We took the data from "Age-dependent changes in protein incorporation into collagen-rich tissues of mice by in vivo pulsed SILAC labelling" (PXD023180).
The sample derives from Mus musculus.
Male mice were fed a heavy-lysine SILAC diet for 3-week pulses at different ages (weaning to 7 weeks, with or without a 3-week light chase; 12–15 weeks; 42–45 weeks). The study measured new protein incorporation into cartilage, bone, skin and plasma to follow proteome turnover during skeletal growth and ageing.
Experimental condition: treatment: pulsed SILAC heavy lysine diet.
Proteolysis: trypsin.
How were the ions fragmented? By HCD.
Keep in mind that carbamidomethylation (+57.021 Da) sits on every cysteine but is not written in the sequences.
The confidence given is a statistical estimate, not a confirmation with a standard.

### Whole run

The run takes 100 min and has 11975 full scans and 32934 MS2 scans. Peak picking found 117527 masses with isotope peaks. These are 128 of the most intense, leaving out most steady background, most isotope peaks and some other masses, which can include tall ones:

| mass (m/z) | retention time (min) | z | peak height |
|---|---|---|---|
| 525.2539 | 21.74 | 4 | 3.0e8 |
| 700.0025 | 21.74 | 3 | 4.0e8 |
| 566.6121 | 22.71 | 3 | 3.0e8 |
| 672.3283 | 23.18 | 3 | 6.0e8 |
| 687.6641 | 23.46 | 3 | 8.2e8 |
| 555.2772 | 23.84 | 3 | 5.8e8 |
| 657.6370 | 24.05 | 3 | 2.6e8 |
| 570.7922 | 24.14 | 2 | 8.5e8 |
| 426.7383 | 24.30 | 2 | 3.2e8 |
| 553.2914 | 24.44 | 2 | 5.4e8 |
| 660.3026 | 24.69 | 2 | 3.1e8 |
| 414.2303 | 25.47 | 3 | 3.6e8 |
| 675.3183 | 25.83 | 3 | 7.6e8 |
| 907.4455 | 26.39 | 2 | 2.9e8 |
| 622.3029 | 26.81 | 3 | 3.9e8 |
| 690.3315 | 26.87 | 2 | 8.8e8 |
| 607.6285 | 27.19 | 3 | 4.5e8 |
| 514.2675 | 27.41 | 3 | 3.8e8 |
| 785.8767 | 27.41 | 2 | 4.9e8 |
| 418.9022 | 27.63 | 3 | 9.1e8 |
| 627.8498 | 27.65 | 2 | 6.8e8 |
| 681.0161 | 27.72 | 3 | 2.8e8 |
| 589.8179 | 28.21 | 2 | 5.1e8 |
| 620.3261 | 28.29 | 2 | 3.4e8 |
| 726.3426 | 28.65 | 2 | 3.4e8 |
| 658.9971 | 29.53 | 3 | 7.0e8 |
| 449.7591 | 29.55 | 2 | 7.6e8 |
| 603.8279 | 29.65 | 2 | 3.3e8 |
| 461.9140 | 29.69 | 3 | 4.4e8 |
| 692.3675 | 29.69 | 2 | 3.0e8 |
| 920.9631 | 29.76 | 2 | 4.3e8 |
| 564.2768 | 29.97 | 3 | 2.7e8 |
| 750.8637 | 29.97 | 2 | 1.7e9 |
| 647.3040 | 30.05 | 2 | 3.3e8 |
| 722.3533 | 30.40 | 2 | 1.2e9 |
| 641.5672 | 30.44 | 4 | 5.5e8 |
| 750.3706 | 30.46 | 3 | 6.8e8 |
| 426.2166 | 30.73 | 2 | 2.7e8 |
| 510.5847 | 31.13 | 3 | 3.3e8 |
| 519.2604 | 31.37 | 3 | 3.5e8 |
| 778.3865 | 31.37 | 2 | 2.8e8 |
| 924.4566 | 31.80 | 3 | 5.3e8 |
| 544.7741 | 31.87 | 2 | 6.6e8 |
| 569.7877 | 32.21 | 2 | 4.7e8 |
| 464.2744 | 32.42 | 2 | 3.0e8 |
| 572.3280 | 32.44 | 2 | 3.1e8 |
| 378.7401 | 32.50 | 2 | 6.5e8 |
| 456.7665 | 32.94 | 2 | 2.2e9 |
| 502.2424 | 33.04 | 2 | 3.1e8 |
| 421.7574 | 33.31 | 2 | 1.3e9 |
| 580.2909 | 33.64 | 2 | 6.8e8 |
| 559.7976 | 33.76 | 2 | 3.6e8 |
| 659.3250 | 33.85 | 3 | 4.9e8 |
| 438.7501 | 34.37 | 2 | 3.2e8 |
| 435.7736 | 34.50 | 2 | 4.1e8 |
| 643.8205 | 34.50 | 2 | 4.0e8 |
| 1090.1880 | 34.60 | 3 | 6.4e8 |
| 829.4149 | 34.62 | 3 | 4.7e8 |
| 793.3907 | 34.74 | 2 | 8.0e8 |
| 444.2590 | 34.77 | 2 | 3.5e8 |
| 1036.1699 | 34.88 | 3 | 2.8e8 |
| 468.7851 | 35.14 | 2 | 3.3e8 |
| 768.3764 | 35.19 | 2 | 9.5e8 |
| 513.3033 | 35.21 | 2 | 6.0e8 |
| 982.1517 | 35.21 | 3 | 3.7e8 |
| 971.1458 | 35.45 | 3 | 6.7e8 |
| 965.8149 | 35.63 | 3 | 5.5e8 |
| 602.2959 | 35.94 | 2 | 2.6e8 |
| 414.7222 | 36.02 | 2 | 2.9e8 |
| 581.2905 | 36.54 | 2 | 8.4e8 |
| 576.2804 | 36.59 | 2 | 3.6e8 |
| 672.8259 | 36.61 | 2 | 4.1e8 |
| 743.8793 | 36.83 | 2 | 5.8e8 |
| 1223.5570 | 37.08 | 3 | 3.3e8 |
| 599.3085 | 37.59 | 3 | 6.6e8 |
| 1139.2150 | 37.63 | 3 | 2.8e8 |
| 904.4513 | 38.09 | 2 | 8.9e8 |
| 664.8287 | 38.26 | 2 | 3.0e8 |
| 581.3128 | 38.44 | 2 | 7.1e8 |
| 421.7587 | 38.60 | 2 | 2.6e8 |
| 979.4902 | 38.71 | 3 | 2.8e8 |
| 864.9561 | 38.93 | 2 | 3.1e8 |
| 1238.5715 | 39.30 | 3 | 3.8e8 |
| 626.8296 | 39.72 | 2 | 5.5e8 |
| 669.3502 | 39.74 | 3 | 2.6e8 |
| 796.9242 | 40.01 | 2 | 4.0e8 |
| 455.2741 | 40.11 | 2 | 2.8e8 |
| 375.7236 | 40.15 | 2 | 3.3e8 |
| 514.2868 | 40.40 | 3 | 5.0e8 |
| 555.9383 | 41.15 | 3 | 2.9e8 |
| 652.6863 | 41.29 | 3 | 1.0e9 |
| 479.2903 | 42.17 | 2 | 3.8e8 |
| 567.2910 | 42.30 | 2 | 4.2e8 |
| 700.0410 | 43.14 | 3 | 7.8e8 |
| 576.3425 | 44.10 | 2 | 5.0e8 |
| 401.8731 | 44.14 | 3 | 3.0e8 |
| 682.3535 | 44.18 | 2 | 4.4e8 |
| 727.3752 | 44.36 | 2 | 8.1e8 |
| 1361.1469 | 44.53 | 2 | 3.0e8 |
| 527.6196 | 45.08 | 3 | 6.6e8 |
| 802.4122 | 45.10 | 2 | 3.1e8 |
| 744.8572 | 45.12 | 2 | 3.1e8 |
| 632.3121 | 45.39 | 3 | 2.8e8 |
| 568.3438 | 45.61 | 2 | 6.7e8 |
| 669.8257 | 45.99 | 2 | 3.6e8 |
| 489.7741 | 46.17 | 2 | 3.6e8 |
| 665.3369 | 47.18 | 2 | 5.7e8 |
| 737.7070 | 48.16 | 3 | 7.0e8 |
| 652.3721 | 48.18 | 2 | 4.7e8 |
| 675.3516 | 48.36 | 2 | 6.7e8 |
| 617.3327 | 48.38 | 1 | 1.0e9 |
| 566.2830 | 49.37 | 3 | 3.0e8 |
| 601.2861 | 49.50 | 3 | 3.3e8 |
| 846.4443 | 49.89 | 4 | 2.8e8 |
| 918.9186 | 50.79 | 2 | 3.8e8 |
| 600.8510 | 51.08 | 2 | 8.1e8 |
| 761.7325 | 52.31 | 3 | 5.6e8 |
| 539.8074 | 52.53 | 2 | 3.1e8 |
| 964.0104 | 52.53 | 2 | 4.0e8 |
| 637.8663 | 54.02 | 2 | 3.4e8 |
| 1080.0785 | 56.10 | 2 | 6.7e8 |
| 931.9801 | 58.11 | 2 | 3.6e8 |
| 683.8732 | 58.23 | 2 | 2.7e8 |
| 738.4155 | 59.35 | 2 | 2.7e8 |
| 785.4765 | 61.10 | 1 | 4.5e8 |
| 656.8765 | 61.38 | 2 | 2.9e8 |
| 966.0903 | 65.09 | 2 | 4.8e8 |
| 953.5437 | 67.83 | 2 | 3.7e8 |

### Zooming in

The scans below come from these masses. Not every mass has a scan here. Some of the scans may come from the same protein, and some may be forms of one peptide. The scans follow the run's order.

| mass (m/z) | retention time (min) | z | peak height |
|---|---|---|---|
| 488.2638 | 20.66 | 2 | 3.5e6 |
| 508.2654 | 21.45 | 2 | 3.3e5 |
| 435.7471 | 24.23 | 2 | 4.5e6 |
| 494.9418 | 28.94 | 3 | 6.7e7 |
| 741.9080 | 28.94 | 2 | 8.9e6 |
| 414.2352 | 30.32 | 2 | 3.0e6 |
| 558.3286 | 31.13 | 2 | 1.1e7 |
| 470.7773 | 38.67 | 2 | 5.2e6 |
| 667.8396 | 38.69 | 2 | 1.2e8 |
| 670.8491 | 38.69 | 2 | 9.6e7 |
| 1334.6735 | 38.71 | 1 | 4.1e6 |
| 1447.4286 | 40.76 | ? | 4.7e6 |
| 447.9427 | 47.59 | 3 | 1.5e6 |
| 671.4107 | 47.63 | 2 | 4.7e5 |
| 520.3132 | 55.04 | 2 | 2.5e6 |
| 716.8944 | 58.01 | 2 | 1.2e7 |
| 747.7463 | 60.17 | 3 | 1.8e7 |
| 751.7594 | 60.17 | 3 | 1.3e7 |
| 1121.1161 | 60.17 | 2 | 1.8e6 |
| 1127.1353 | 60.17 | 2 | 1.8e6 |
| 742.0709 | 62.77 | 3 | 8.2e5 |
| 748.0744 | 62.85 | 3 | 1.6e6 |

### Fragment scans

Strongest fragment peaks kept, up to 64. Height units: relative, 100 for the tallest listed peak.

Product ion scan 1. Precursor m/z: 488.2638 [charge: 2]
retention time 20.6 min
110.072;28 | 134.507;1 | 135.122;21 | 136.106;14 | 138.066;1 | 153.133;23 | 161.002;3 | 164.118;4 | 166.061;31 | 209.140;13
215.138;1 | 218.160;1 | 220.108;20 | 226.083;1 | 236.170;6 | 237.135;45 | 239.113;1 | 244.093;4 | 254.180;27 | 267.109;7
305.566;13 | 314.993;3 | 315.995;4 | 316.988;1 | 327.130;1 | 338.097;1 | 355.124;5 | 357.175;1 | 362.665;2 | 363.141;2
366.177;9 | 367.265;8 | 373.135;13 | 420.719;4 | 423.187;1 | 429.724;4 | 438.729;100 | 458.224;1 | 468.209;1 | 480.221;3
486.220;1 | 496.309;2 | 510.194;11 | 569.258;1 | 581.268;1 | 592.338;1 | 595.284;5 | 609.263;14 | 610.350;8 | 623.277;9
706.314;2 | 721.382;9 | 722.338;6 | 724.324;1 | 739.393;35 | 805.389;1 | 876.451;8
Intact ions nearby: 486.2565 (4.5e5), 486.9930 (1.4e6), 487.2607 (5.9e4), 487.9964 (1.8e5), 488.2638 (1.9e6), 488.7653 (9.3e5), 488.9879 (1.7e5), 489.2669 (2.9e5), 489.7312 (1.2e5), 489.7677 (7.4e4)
Interpretation: VHENEITK(+6.02) - confident, 99%
Protein: Decorin (Dcn, P28654)
Ion assignments:
438.73 → y(7)++
237.14 → b(2)+
739.39 → y(6)+
110.07 → imm. H
254.18 → y(2)+
153.13 → y(1)+
135.12 → y(1)-H2O+
609.26 → b(5)+
136.11 → y(1)-NH3+
373.14 → int(ENE)
209.14 → a(2)+
510.19 → int(HENE)
366.18 → b(3)+
721.38 → y(6)-H2O+
610.35 → y(5)+
367.27 → y(3)+
876.45 → y(7)+
267.11 → int(HE)
236.17 → y(2)-H2O+
355.12 → int(ENE-H2O)
429.72 → y(7)-H2O++
244.09 → int(EN)
480.22 → b(4)+
496.31 → y(4)+
486.22 → int(ENEI)
581.27 → a(5)+
357.18 → int(NEI)
592.34 → y(5)-H2O+
215.14 → int(IT)
239.11 → int(HE-CO)
805.39 → b(7)-H2O+
458.22 → int(NEIT)
226.08 → int(EN-H2O)

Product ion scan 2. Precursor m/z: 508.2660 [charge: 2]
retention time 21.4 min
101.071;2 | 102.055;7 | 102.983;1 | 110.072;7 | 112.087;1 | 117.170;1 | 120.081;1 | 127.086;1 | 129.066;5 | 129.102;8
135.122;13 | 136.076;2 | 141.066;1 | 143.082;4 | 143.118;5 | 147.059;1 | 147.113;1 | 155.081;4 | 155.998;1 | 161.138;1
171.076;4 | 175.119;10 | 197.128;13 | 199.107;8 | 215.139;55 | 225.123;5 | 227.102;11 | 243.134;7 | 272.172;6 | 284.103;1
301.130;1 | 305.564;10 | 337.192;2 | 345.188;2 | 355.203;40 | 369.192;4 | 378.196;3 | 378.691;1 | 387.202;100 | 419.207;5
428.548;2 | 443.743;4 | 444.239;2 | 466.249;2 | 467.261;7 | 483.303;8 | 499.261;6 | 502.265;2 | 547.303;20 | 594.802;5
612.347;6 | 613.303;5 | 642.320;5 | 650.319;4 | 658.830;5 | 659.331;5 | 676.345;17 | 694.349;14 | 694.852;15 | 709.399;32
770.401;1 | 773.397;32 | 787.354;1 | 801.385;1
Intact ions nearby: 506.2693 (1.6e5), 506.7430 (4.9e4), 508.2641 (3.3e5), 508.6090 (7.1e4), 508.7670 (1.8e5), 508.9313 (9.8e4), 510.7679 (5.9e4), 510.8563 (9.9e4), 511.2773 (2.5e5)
Interpretation: ELPEKM(+15.99)PR - confident, 99%
Protein: Decorin (Dcn, P28654)
Ion assignments:
387.20 → y(6)++
215.14 → a(2)+
355.20 → y(6)-CH4SO++
773.40 → y(6)+
709.40 → y(6)-CH4SO+
547.30 → y(4)+
676.35 → y(5)+
227.10 → int(PE)
175.12 → y(1)+
199.11 → int(PE-CO)
483.30 → y(4)-CH4SO+
243.13 → b(2)+
102.06 → a(1)+
612.35 → y(5)-CH4SO+
499.26 → prec-H2O++
272.17 → y(2)+
419.21 → y(3)+
225.12 → b(2)-H2O+
443.74 → y(7)++
378.20 → y(6)-H2O++
378.69 → y(6)-NH3++
112.09 → imm. R-NH3

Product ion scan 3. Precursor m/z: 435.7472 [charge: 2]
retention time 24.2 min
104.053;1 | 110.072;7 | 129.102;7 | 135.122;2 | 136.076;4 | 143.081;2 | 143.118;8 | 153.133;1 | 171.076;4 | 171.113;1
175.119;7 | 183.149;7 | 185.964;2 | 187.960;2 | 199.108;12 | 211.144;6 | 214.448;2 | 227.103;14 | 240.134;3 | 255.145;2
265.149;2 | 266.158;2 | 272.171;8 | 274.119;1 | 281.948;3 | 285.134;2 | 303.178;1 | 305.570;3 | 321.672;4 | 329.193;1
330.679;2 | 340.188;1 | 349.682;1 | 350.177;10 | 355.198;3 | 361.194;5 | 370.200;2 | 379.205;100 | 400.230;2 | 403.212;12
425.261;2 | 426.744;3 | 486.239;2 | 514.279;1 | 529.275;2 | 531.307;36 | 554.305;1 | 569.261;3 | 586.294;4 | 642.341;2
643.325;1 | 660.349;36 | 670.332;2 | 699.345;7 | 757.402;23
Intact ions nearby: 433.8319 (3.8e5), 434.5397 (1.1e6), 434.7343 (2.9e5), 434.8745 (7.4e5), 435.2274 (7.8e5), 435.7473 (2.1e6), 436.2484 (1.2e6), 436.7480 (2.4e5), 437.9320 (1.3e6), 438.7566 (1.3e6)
Against scan 2, this peptide measures about 145.04 Da lighter. The peaks in common include that scan's y(1)+ and y(2)+. Moved by the same mass: that scan's y(5)+ to 531.31 (y(4)+ here).
Interpretation: LPEKMPR - confident, 99%
Protein: Decorin (Dcn, P28654)
Ion assignments:
379.21 → y(6)++
531.31 → y(4)+
660.35 → y(5)+
757.40 → y(6)+
227.10 → int(PE)
403.21 → y(3)+
199.11 → int(PE-CO)
272.17 → y(2)+
183.15 → a(2)+
175.12 → y(1)+
211.14 → b(2)+
321.67 → y(5)-H2O++
426.74 → prec-H2O++
355.20 → int(PEK)
266.16 → y(4)++
642.34 → y(5)-H2O+
255.15 → y(2)-NH3+
330.68 → y(5)++
370.20 → y(6)-H2O++
486.24 → int(PEKM)
340.19 → b(3)+
643.33 → y(5)-NH3+
514.28 → y(4)-NH3+
104.05 → imm. M

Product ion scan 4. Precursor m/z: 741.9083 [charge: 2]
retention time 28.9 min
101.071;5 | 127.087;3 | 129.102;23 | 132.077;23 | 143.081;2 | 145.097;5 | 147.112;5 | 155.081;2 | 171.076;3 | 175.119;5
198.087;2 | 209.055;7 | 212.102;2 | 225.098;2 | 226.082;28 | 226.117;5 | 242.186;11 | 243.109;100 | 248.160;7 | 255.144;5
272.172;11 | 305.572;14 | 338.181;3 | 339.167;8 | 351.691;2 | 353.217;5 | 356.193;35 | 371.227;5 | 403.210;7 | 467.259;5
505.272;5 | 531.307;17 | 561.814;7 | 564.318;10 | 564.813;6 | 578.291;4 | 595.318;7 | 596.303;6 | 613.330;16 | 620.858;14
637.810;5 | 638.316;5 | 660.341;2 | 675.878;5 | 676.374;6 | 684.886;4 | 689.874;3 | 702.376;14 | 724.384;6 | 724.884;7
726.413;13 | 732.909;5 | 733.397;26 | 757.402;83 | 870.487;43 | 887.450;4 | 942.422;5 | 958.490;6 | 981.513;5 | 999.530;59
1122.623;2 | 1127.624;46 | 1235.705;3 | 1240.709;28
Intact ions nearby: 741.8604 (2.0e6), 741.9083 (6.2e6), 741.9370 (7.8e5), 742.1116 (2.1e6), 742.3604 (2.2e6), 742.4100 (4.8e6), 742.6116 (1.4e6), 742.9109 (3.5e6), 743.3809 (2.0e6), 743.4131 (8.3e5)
Relative to scan 3, this peptide measures about 612.32 Da heavier. Recurring here: scan 3's y(1)+, y(2)+, y(3)+, y(4)+ and y(6)+.
Interpretation: NQLKELPEKMPR - confident, 99%
Protein: Decorin (Dcn, P28654)
Ion assignments:
243.11 → b(2)+
757.40 → y(6)+
999.53 → y(8)+
1127.62 → y(9)+
870.49 → y(7)+
356.19 → b(3)+
226.08 → b(2)-NH3+
1240.71 → y(10)+
733.40 → prec-NH3++
531.31 → y(4)+
613.33 → b(5)+
620.86 → y(10)++
726.41 → b(6)+
272.17 → y(2)+
242.19 → int(LK)
564.32 → y(9)++
339.17 → b(3)-NH3+
403.21 → y(3)+
595.32 → b(5)-H2O+
596.30 → b(5)-NH3+
676.37 → y(11)-NH3++
371.23 → int(LKE)
675.88 → y(11)-H2O++
467.26 → b(4)-NH3+
101.07 → imm. Q
175.12 → y(1)+
981.51 → y(8)-H2O+
255.14 → y(2)-NH3+
353.22 → int(LKE-H2O)
732.91 → prec-H2O++
684.89 → y(11)++
338.18 → b(3)-H2O+
225.10 → b(2)-H2O+

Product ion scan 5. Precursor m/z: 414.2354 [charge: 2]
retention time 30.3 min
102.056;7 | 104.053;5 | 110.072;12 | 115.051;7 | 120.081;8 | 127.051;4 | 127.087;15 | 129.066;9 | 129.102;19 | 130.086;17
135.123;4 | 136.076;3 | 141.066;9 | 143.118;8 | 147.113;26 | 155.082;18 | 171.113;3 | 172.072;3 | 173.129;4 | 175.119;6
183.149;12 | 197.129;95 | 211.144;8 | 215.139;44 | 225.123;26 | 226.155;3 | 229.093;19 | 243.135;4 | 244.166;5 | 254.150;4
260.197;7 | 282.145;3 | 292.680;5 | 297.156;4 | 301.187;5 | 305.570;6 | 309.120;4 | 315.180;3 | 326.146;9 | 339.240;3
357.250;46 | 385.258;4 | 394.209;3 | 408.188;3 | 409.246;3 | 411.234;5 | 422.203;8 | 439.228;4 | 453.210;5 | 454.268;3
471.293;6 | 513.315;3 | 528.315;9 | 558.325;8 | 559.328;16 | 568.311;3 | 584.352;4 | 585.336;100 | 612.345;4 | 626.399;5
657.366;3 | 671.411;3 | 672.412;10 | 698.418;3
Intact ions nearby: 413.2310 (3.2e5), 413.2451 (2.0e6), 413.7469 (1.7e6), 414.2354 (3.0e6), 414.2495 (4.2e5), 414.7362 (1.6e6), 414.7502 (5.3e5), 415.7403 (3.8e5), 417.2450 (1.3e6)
Interpretation: ELGGNPLK - confident, 99%
Protein: Decorin (Dcn, P28654)
Ion assignments:
585.34 → y(6)+
357.25 → y(3)+
215.14 → a(2)+
147.11 → y(1)+
225.12 → b(2)-H2O+
129.10 → y(1)-H2O+
229.09 → int(GGN)
130.09 → y(1)-NH3+
183.15 → int(PL-CO)
326.15 → int(GGNP)
528.32 → y(5)+
211.14 → int(PL)
143.12 → int(LG-CO)
102.06 → a(1)+
260.20 → y(2)+
115.05 → int(GG)
471.29 → y(4)+
453.21 → b(5)-H2O+
243.14 → b(2)+
339.24 → y(3)-H2O+
172.07 → int(GN)
568.31 → y(6)-NH3+
282.15 → b(3)-H2O+
171.11 → int(LG)
698.42 → y(7)+
454.27 → y(4)-NH3+

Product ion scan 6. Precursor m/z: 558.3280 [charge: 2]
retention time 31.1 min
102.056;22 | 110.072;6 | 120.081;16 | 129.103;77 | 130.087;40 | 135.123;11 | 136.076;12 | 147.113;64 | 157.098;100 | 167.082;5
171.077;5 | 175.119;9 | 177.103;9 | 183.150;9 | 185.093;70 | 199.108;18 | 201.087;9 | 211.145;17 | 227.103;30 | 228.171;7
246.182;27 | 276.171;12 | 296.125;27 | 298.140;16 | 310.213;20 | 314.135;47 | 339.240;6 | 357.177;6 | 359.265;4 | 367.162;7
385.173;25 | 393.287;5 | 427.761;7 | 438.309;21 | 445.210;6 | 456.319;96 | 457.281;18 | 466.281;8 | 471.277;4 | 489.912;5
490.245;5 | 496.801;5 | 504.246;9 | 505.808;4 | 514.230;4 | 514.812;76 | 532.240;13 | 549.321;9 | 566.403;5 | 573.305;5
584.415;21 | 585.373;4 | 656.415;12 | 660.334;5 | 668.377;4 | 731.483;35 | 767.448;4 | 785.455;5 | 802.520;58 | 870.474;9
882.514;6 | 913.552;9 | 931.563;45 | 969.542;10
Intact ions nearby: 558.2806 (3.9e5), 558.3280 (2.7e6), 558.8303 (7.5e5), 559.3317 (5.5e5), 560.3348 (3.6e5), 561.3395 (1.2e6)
Interpretation: SPEAFKPLVK - confident, 99%
Protein: Decorin (Dcn, P28654)
Ion assignments:
157.10 → a(2)+
456.32 → y(4)+
129.10 → y(1)-H2O+
514.81 → y(9)++
185.09 → b(2)+
147.11 → y(1)+
802.52 → y(7)+
314.14 → b(3)+
931.56 → y(8)+
130.09 → y(1)-NH3+
731.48 → y(6)+
227.10 → int(PE)
296.13 → b(3)-H2O+
246.18 → y(2)+
385.17 → b(4)+
102.06 → imm. E
584.42 → y(5)+
438.31 → y(4)-H2O+
310.21 → int(PLV)
457.28 → y(8)-H2O++
199.11 → int(PE-CO)
211.15 → int(PL)
298.14 → int(PEA)
120.08 → imm. F
532.24 → b(5)+
276.17 → int(FK)
969.54 → b(9)+
504.25 → a(5)+
201.09 → int(EA)
913.55 → y(8)-H2O+
183.15 → int(PL-CO)
870.47 → b(8)+
549.32 → prec-H2O++
466.28 → y(8)++
228.17 → y(2)-H2O+
367.16 → b(4)-H2O+
357.18 → a(4)+
339.24 → int(KPL)
445.21 → int(PEAF)
660.33 → b(6)+
573.31 → int(PEAFK)
167.08 → b(2)-H2O+
359.27 → y(3)+
505.81 → y(9)-H2O++
514.23 → b(5)-H2O+

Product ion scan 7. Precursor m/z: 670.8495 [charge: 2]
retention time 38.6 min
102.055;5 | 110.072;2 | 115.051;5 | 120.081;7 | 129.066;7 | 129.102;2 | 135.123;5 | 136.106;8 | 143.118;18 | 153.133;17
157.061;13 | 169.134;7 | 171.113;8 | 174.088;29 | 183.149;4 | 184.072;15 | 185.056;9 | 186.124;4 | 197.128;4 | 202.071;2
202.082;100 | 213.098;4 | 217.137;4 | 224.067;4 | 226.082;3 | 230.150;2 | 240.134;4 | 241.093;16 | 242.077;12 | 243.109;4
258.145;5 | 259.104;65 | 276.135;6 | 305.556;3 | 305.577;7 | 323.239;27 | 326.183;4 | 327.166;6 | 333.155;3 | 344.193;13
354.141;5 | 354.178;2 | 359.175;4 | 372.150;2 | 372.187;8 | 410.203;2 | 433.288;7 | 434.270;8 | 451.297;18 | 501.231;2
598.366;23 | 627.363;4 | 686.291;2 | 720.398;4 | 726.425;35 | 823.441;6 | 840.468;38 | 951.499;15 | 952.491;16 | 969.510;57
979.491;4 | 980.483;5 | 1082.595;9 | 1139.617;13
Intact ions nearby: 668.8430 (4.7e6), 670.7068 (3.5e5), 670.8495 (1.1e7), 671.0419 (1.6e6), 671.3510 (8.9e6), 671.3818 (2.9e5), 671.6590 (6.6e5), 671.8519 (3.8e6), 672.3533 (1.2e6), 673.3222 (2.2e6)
Interpretation: NSGIENGAFQGLK(+6.02) - confident, 99%
Protein: Decorin (Dcn, P28654)
Ion assignments:
202.08 → b(2)+
259.10 → b(3)+
969.51 → y(9)+
840.47 → y(8)+
726.43 → y(7)+
174.09 → a(2)+
323.24 → y(3)+
598.37 → y(5)+
451.30 → y(4)+
143.12 → int(GI-CO)
153.13 → y(1)+
952.49 → y(9)-NH3+
241.09 → b(3)-H2O+
184.07 → b(2)-H2O+
951.50 → y(9)-H2O+
344.19 → a(4)+
1139.62 → y(11)+
242.08 → b(3)-NH3+
1082.60 → y(10)+
185.06 → b(2)-NH3+
434.27 → y(4)-NH3+
372.19 → b(4)+
136.11 → y(1)-NH3+
171.11 → int(GI)
129.07 → int(GA)
120.08 → imm. F
433.29 → y(4)-H2O+
823.44 → y(8)-NH3+
276.14 → int(FQ)
135.12 → y(1)-H2O+
102.06 → imm. E
258.15 → int(SGI)
240.13 → int(SGI-H2O)
243.11 → int(NGA)
333.16 → int(FQG)
354.18 → b(4)-H2O+
372.15 → int(ENGA)
501.23 → b(5)+

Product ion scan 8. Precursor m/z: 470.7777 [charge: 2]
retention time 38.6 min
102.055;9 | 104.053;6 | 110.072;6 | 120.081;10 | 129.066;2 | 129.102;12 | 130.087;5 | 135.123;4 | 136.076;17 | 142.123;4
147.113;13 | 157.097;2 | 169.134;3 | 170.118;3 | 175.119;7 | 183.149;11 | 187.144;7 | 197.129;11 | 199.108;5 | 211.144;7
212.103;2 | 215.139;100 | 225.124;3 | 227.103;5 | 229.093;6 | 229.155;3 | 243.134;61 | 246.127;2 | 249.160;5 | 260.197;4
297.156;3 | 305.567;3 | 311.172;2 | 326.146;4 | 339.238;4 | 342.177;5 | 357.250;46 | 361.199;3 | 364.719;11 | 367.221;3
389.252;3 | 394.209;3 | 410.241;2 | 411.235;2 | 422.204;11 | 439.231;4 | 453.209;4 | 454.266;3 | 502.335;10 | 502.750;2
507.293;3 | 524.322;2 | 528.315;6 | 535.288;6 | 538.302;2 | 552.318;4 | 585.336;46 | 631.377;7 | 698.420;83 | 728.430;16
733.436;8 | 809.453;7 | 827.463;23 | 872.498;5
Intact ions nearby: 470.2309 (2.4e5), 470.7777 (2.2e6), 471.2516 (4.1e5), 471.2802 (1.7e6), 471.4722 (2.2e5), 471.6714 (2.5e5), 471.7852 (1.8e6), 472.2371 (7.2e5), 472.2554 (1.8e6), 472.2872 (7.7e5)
Against scan 5, this peptide measures about 113.08 Da heavier. The peaks in common include scan 5's y(1)+, y(2)+, y(3)+, y(5)+, y(6)+ and y(7)+.
Interpretation: IELGGNPLK - confident, 99%
Protein: Decorin (Dcn, P28654)
Ion assignments:
215.14 → a(2)+
698.42 → y(7)+
243.13 → b(2)+
585.34 → y(6)+
357.25 → y(3)+
827.46 → y(8)+
147.11 → y(1)+
129.10 → y(1)-H2O+
183.15 → int(PL-CO)
102.06 → imm. E
809.45 → y(8)-H2O+
211.14 → int(PL)
528.32 → y(5)+
229.09 → int(GGN)
342.18 → int(LGGN)
130.09 → y(1)-NH3+
326.15 → int(GGNP)
339.24 → y(3)-H2O+
260.20 → y(2)+
225.12 → b(2)-H2O+
454.27 → y(4)-NH3+
212.10 → int(NP)

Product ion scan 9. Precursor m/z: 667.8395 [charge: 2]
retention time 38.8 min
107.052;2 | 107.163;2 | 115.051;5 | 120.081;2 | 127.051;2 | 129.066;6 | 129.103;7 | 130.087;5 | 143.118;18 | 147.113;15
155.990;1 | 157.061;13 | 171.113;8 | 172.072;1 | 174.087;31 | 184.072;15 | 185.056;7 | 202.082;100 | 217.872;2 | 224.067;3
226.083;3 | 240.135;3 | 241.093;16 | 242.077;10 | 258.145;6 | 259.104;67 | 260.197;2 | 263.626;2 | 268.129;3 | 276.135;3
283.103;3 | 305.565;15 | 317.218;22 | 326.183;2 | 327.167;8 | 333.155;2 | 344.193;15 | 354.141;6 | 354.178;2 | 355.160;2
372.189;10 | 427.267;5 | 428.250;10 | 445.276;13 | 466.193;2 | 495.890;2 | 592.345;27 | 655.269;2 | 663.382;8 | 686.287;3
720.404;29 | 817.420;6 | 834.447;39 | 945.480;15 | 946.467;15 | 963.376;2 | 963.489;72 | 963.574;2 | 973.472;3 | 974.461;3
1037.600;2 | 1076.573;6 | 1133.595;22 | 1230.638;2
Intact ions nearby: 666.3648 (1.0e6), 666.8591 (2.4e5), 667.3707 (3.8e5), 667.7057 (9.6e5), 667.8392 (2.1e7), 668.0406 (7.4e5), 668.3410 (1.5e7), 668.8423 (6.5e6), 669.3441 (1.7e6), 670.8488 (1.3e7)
Compared with scan 7, this peptide measures about 6.02 Da lighter. The peaks in common include that scan's b(2)+, b(3)+ and b(4)+. Moved by the same mass: scan 7's y(1)+ to 147.11, y(3)+ to 317.22, y(4)+ to 445.28, y(5)+ to 592.35, y(7)+ to 720.40.
Interpretation: NSGIENGAFQGLK - confident, 99%
Protein: Decorin (Dcn, P28654)
Ion assignments:
202.08 → b(2)+
963.49 → y(9)+
259.10 → b(3)+
834.45 → y(8)+
174.09 → a(2)+
720.40 → y(7)+
592.35 → y(5)+
1133.60 → y(11)+
317.22 → y(3)+
143.12 → int(GI-CO)
241.09 → b(3)-H2O+
344.19 → a(4)+
945.48 → y(9)-H2O+
946.47 → y(9)-NH3+
147.11 → y(1)+
184.07 → b(2)-H2O+
445.28 → y(4)+
428.25 → y(4)-NH3+
372.19 → b(4)+
242.08 → b(3)-NH3+
663.38 → y(6)+
171.11 → int(GI)
129.10 → y(1)-H2O+
185.06 → b(2)-NH3+
258.15 → int(SGI)
1076.57 → y(10)+
129.07 → int(GA)
817.42 → y(8)-NH3+
130.09 → y(1)-NH3+
427.27 → y(4)-H2O+
276.14 → int(FQ)
240.14 → int(SGI-H2O)
333.16 → int(FQG)
260.20 → y(2)+
120.08 → imm. F
355.16 → b(4)-NH3+
655.27 → b(7)-NH3+
354.18 → b(4)-H2O+
172.07 → int(NG)

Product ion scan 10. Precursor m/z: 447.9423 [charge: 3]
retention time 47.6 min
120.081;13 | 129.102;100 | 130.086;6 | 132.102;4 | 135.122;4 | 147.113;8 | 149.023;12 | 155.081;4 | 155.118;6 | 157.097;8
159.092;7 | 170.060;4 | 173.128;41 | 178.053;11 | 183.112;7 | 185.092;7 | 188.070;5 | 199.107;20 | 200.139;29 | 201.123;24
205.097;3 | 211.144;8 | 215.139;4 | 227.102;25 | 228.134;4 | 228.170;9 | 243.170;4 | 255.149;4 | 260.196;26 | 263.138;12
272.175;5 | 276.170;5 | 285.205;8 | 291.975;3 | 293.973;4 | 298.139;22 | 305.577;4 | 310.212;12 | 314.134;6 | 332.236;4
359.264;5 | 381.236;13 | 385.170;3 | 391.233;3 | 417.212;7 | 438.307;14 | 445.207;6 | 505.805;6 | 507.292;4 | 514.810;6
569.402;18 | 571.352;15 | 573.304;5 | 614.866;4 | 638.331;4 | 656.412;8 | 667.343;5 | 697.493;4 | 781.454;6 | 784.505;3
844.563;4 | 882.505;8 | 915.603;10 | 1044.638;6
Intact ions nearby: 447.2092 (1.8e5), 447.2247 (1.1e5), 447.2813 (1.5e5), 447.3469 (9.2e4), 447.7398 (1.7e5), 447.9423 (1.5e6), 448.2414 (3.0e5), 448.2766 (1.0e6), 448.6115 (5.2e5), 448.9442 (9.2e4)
Interpretation: ISPEAFKPLVKL - confident, 99%
Protein: Decorin (Dcn, P28654)
Ion assignments:
173.13 → a(2)+
260.20 → y(2)+
201.12 → b(2)+
298.14 → int(PEA)
569.40 → y(5)+
571.35 → y(10)++
438.31 → int(KPLV)
381.24 → y(10)+++
120.08 → imm. F
310.21 → int(PLV)
915.60 → y(8)+
285.21 → y(5)++
183.11 → b(2)-H2O+
445.21 → int(PEAF)
1044.64 → y(9)+
314.13 → int(SPE)
573.30 → int(PEAFK)
359.26 → y(3)+
132.10 → y(1)+
844.56 → y(7)+
243.17 → y(2)-NH3+
697.49 → y(6)+
614.87 → y(11)++
385.17 → int(SPEA)

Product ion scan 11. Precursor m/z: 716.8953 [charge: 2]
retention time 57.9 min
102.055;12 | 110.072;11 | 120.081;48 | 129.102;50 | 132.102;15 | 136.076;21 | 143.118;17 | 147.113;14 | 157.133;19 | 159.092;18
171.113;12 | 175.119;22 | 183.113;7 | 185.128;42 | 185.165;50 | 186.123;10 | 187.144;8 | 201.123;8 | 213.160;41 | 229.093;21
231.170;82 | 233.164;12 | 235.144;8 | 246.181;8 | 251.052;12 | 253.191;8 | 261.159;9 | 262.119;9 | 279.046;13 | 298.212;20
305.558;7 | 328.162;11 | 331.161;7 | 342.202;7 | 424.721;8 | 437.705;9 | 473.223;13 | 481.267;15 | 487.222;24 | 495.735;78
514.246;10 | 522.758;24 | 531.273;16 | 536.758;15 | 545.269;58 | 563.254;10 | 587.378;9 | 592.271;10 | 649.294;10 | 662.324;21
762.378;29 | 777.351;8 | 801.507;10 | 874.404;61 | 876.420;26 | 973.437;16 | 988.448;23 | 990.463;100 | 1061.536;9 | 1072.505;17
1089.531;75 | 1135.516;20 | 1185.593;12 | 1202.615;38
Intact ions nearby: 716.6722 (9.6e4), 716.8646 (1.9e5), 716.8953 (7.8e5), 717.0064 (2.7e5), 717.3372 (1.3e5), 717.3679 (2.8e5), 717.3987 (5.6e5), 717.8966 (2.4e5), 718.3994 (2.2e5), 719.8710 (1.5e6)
Interpretation: KSDFNGLNNVLVI - confident, 99%
Protein: Decorin (Dcn, P28654)
Ion assignments:
990.46 → b(9)+
231.17 → y(2)+
495.74 → b(9)++
1089.53 → b(10)+
545.27 → b(10)++
120.08 → imm. F
213.16 → y(2)-H2O+
1202.62 → b(11)+
762.38 → b(7)+
876.42 → b(8)+
487.22 → b(9)-NH3++
229.09 → int(NN)
143.12 → int(GL-CO)
1072.51 → b(10)-NH3+
973.44 → b(9)-NH3+
536.76 → b(10)-NH3++
132.10 → y(1)+
1185.59 → b(11)-NH3+
171.11 → int(GL)
328.16 → int(NNV)
592.27 → b(5)+
649.29 → b(6)+
262.12 → int(FN)
1061.54 → a(10)+
331.16 → b(3)+

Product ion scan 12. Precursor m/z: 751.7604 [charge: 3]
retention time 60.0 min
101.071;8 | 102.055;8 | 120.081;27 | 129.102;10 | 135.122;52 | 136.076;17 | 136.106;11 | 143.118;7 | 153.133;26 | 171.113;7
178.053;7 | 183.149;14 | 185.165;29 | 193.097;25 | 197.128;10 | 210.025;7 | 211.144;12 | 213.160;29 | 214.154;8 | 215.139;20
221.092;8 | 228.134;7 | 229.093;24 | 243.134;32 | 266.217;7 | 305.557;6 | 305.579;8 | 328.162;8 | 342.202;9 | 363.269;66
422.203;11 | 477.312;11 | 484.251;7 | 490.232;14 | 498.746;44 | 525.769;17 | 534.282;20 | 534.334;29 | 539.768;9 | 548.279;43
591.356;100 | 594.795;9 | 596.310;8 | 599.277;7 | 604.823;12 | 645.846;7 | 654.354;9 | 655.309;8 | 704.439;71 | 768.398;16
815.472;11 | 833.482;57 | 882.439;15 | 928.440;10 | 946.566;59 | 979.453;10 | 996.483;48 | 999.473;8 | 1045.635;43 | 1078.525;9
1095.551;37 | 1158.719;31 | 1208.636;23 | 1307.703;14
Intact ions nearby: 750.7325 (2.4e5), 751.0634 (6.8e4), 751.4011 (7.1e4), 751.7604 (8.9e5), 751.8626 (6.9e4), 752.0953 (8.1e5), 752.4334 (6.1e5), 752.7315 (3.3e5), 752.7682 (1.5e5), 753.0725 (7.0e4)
Interpretation: K(+6.02)SDFNGLNNVLVIELGGNPLK(+6.02) - confident, 99%
Protein: Decorin (Dcn, P28654)
Ion assignments:
591.36 → y(6)+
704.44 → y(7)+
363.27 → y(3)+
946.57 → y(9)+
833.48 → y(8)+
135.12 → y(1)-H2O+
996.48 → b(9)+
498.75 → b(9)++
1045.64 → y(10)+
548.28 → b(10)++
1095.55 → b(10)+
243.13 → int(IE)
1158.72 → y(11)+
213.16 → int(VL)
185.17 → int(VL-CO)
534.33 → y(5)+
120.08 → imm. F
153.13 → y(1)+
229.09 → int(NN)
1208.64 → b(11)+
215.14 → int(IE-CO)
768.40 → b(7)+
882.44 → b(8)+
1307.70 → b(12)+
183.15 → int(PL-CO)
490.23 → b(9)-NH3++
604.82 → b(11)++
211.14 → int(PL)
815.47 → y(8)-H2O+
477.31 → y(4)+
136.11 → y(1)-NH3+
979.45 → b(9)-NH3+
539.77 → b(10)-NH3++
1078.53 → b(10)-NH3+
654.35 → b(12)++
342.20 → int(VIE)
596.31 → b(11)-NH3++
655.31 → b(6)+
102.06 → imm. E
328.16 → b(6)++
484.25 → b(4)+
171.11 → int(GL)
143.12 → int(GL-CO)
266.22 → y(2)+
228.13 → int(LN)
645.85 → b(12)-NH3++

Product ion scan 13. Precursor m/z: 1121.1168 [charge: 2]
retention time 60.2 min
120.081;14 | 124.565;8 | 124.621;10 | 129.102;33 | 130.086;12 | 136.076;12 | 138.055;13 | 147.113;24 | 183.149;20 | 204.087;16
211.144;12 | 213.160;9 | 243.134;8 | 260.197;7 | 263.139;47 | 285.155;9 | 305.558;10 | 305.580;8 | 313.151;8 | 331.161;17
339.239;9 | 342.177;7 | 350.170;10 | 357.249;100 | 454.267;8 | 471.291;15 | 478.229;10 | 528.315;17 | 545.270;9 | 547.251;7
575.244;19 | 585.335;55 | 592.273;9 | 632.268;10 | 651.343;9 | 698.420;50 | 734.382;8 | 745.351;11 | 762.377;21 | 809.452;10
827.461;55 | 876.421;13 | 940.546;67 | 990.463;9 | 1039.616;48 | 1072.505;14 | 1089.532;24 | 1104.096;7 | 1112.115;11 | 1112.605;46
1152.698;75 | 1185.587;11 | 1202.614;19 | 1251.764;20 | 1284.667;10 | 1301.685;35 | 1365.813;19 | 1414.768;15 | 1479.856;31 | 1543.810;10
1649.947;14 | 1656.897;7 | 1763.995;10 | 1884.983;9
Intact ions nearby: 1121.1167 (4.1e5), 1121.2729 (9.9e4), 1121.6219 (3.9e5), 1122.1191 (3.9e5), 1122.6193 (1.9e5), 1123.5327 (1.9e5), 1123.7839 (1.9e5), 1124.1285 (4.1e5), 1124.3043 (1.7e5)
Relative to scan 11, the neutral mass is about 808.44 Da heavier. Recurring here: scan 11's b(3)+, b(5)+, b(7)+, b(8)+, b(9)+, b(10)+, b(10)++ and b(11)+. Moved by the same mass: that scan's y(1)+ to 940.55 (y(9)+ here), y(2)+ to 1039.62 (y(10)+ here).
Interpretation: KSDFNGLNNVLVIELGGNPLK - confident, 99%
Protein: Decorin (Dcn, P28654)
Ion assignments:
357.25 → y(3)+
1152.70 → y(11)+
940.55 → y(9)+
827.46 → y(8)+
585.34 → y(6)+
698.42 → y(7)+
1039.62 → y(10)+
1112.61 → prec-NH3++
1301.69 → b(12)+
129.10 → y(1)-H2O+
1479.86 → y(14)+
147.11 → y(1)+
1089.53 → b(10)+
762.38 → b(7)+
1251.76 → y(12)+
183.15 → int(PL-CO)
1202.61 → b(11)+
575.24 → b(5)-NH3+
1365.81 → y(13)+
528.32 → y(5)+
331.16 → b(3)+
1414.77 → b(13)+
471.29 → y(4)+
1649.95 → y(16)+
1072.51 → b(10)-NH3+
120.08 → imm. F
876.42 → b(8)+
211.14 → int(PL)
130.09 → y(1)-NH3+
1112.12 → prec-H2O++
1185.59 → b(11)-NH3+
745.35 → b(7)-NH3+
478.23 → b(4)+
632.27 → b(6)-NH3+
1284.67 → b(12)-NH3+
809.45 → y(8)-H2O+
1764.00 → y(17)+
1543.81 → b(14)+
213.16 → int(VL)
339.24 → y(3)-H2O+
990.46 → b(9)+
592.27 → b(5)+
1884.98 → b(18)+
651.34 → b(12)++
545.27 → b(10)++
285.16 → int(NGL)
243.13 → int(IE)
734.38 → a(7)+
313.15 → b(3)-H2O+
454.27 → y(4)-NH3+
342.18 → int(LNN)
1656.90 → b(15)+
260.20 → y(2)+

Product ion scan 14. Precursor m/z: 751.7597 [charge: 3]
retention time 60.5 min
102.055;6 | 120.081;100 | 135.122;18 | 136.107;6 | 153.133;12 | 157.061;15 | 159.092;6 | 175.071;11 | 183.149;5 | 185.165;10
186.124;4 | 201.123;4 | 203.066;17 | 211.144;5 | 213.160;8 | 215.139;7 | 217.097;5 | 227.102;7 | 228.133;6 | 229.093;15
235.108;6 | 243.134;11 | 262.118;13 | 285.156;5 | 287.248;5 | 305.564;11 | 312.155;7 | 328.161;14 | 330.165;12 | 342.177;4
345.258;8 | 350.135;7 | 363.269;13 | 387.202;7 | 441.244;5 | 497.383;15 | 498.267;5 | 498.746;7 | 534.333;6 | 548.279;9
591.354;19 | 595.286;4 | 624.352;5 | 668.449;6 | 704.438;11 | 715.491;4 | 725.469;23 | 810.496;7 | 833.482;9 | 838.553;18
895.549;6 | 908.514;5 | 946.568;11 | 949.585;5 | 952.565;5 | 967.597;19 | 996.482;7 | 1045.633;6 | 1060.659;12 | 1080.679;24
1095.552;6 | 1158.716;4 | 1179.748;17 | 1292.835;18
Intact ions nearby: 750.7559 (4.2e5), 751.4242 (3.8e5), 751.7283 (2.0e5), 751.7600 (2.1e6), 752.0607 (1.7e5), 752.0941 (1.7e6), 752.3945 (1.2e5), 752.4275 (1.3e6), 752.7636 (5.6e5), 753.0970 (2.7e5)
Same precursor as scan 12 and at about the same time. Shared peaks include that scan's y(3)+, y(5)+, y(6)+, y(7)+, y(8)+, y(9)+, y(10)+ and y(11)+.
Interpretation: K(+6.02)SDFNGLNNVLVIELGGNPLK(+6.02) - confident, 99%
Protein: Decorin (Dcn, P28654)
Ion assignments:
120.08 → imm. F
591.35 → y(6)+
135.12 → y(1)-H2O+
229.09 → int(GGN)
328.16 → b(6)++
363.27 → y(3)+
153.13 → y(1)+
704.44 → y(7)+
946.57 → y(9)+
833.48 → y(8)+
548.28 → b(10)++
345.26 → y(3)-H2O+
996.48 → b(9)+
350.14 → int(SDF)
498.75 → b(9)++
102.06 → imm. E
228.13 → int(LGG)
534.33 → y(5)+
136.11 → y(1)-NH3+
1095.55 → b(10)+
1045.63 → y(10)+
441.24 → int(LNNV)
285.16 → int(NGL)
342.18 → int(LNN)
1158.72 → y(11)+

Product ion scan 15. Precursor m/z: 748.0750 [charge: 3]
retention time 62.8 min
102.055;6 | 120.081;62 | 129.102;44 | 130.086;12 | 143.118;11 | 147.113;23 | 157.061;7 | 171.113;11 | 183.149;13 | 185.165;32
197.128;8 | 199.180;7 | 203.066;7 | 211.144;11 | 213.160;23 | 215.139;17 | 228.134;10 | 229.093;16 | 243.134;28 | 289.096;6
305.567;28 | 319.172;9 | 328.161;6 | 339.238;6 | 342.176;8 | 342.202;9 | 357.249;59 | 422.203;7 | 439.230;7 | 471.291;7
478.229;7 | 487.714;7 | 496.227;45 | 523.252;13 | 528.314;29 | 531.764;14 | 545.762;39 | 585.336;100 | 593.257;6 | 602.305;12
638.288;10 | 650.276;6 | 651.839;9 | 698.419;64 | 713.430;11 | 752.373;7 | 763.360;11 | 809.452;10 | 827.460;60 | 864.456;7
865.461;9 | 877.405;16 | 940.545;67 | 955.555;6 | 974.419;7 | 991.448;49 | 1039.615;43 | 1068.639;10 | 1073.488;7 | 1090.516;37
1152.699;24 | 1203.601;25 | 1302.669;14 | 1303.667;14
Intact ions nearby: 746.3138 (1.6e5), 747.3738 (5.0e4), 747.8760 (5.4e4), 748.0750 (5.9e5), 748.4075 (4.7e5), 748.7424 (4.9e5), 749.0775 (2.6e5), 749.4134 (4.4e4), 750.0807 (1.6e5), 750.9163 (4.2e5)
Against scan 13, this peptide measures about 0.98 Da heavier. Shared peaks include that scan's y(4)+, y(5)+, y(6)+, y(7)+, y(8)+, y(9)+, y(10)+ and y(11)+. Moved by the same mass: scan 13's b(5)+ to 593.26, b(7)+ to 763.36, b(8)+ to 877.41, b(9)+ to 991.45, b(10)+ to 1090.52.
Interpretation: KSDFN(+0.98)GLNNVLVIELGGNPLK - confident, 98%
Protein: Decorin (Dcn, P28654)
Ion assignments:
585.34 → y(6)+
940.55 → y(9)+
698.42 → y(7)+
120.08 → imm. F
827.46 → y(8)+
357.25 → y(3)+
991.45 → b(9)+
496.23 → b(9)++
129.10 → y(1)-H2O+
1039.62 → y(10)+
545.76 → b(10)++
1090.52 → b(10)+
185.17 → int(VL-CO)
528.31 → y(5)+
243.13 → int(IE)
1203.60 → b(11)+
1152.70 → y(11)+
147.11 → y(1)+
213.16 → int(VL)
215.14 → int(IE-CO)
877.41 → b(8)+
229.09 → int(NN)
1303.67 → b(12)+ isotope
1302.67 → b(12)+
183.15 → int(PL-CO)
130.09 → y(1)-NH3+
602.31 → b(11)++
211.14 → int(PL)
143.12 → int(GL-CO)
171.11 → int(GL)
763.36 → b(7)+
228.13 → int(LN)
809.45 → y(8)-H2O+
651.84 → b(12)++
342.20 → int(VIE)
342.18 → int(LNN)
487.71 → b(9)-NH3++
471.29 → y(4)+
203.07 → int(SD)
1073.49 → b(10)-NH3+
478.23 → b(4)+
974.42 → b(9)-NH3+
650.28 → b(6)+
339.24 → y(3)-H2O+
593.26 → b(5)+
328.16 → int(NNV)
102.06 → imm. E

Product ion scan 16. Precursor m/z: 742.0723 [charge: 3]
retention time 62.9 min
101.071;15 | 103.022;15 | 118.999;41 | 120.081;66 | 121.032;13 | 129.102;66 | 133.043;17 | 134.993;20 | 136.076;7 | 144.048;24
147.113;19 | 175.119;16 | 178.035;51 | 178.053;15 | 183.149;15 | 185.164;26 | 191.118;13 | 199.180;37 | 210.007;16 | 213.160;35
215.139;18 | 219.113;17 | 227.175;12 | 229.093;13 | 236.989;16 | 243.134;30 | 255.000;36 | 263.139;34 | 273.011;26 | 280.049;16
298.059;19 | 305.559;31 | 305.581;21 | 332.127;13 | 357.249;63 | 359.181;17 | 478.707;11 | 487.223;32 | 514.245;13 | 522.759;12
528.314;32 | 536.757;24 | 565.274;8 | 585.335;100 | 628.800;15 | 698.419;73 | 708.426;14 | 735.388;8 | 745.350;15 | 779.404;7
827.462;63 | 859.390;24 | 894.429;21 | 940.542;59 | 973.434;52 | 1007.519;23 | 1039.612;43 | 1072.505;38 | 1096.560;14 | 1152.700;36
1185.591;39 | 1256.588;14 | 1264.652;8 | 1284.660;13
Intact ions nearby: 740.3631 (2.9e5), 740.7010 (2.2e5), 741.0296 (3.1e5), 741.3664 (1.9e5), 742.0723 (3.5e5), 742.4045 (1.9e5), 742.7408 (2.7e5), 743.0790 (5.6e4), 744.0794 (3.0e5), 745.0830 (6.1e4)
Against scan 13, the neutral mass is about 17.02 Da lighter. Recurring here: that scan's y(3)+, y(5)+, y(6)+, y(7)+, y(8)+, y(9)+, y(10)+ and y(11)+. Moved by the same mass, divided by the ion's charge: that scan's b(7)+ to 745.35, b(8)+ to 859.39, b(9)+ to 973.43, b(10)+ to 1072.51, b(10)++ to 536.76.
Interpretation: KSDFN(-17.03)GLNNVLVIELGGNPLK - possible, 55%; else KSDFNGLN(-17.03)NVLVIELGGNPLK - unlikely, 10%
Same sequence; the site is what is uncertain.
Protein: Decorin (Dcn, P28654), if the peptide is right
Ion assignments for the leading candidate:
585.34 → y(6)+
698.42 → y(7)+
120.08 → imm. F
129.10 → y(1)-H2O+
827.46 → y(8)+
357.25 → y(3)+
940.54 → y(9)+
973.43 → b(9)+
1039.61 → y(10)+
1185.59 → b(11)+
1072.51 → b(10)+
1152.70 → y(11)+
213.16 → int(VL)
528.31 → y(5)+
487.22 → b(9)++
243.13 → int(IE)
185.16 → int(VL-CO)
536.76 → b(10)++
859.39 → b(8)+
147.11 → y(1)+
215.14 → int(IE-CO)
745.35 → b(7)+
1284.66 → b(12)+
229.09 → int(NN)
478.71 → b(9)-NH3++

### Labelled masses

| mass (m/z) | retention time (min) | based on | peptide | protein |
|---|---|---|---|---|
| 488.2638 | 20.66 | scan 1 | VHENEITK(+6.02) | Dcn |
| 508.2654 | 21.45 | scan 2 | ELPEKM(+15.99)PR | Dcn |
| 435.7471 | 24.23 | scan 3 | LPEKMPR | Dcn |
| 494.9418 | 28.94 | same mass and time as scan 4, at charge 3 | NQLKELPEKMPR | Dcn |
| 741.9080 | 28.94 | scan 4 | NQLKELPEKMPR | Dcn |
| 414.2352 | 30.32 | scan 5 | ELGGNPLK | Dcn |
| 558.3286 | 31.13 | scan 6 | SPEAFKPLVK | Dcn |
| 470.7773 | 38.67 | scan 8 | IELGGNPLK | Dcn |
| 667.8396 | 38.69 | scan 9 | NSGIENGAFQGLK | Dcn |
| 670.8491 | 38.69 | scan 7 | NSGIENGAFQGLK(+6.02) | Dcn |
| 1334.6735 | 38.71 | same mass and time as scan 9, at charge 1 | NSGIENGAFQGLK | Dcn |
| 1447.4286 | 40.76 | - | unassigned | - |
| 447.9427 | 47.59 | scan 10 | ISPEAFKPLVKL | Dcn |
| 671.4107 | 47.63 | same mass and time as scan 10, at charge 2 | ISPEAFKPLVKL | Dcn |
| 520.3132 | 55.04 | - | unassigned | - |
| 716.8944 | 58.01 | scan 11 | KSDFNGLNNVLVI | Dcn |
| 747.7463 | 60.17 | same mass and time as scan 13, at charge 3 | KSDFNGLNNVLVIELGGNPLK | Dcn |
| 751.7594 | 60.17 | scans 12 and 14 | K(+6.02)SDFNGLNNVLVIELGGNPLK(+6.02) | Dcn |
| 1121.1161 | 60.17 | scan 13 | KSDFNGLNNVLVIELGGNPLK | Dcn |
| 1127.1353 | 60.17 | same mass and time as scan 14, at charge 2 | K(+6.02)SDFNGLNNVLVIELGGNPLK(+6.02) | Dcn |
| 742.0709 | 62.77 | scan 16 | KSDFN(-17.03)GLNNVLVIELGGNPLK (uncertain) | Dcn, if the peptide is right |
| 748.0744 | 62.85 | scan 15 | KSDFN(+0.98)GLNNVLVIELGGNPLK | Dcn |

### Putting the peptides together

- Scans 1, 2, 3, 4, 5, 6, 7, 8, 9, 10, 11, 12, 13, 14 and 15: 11 peptides of Decorin (Dcn, P28654). These scans cover residues 115-126, 134-145, 152-159 and 162-195 of its 354 residues. Scan 16 may belong here too.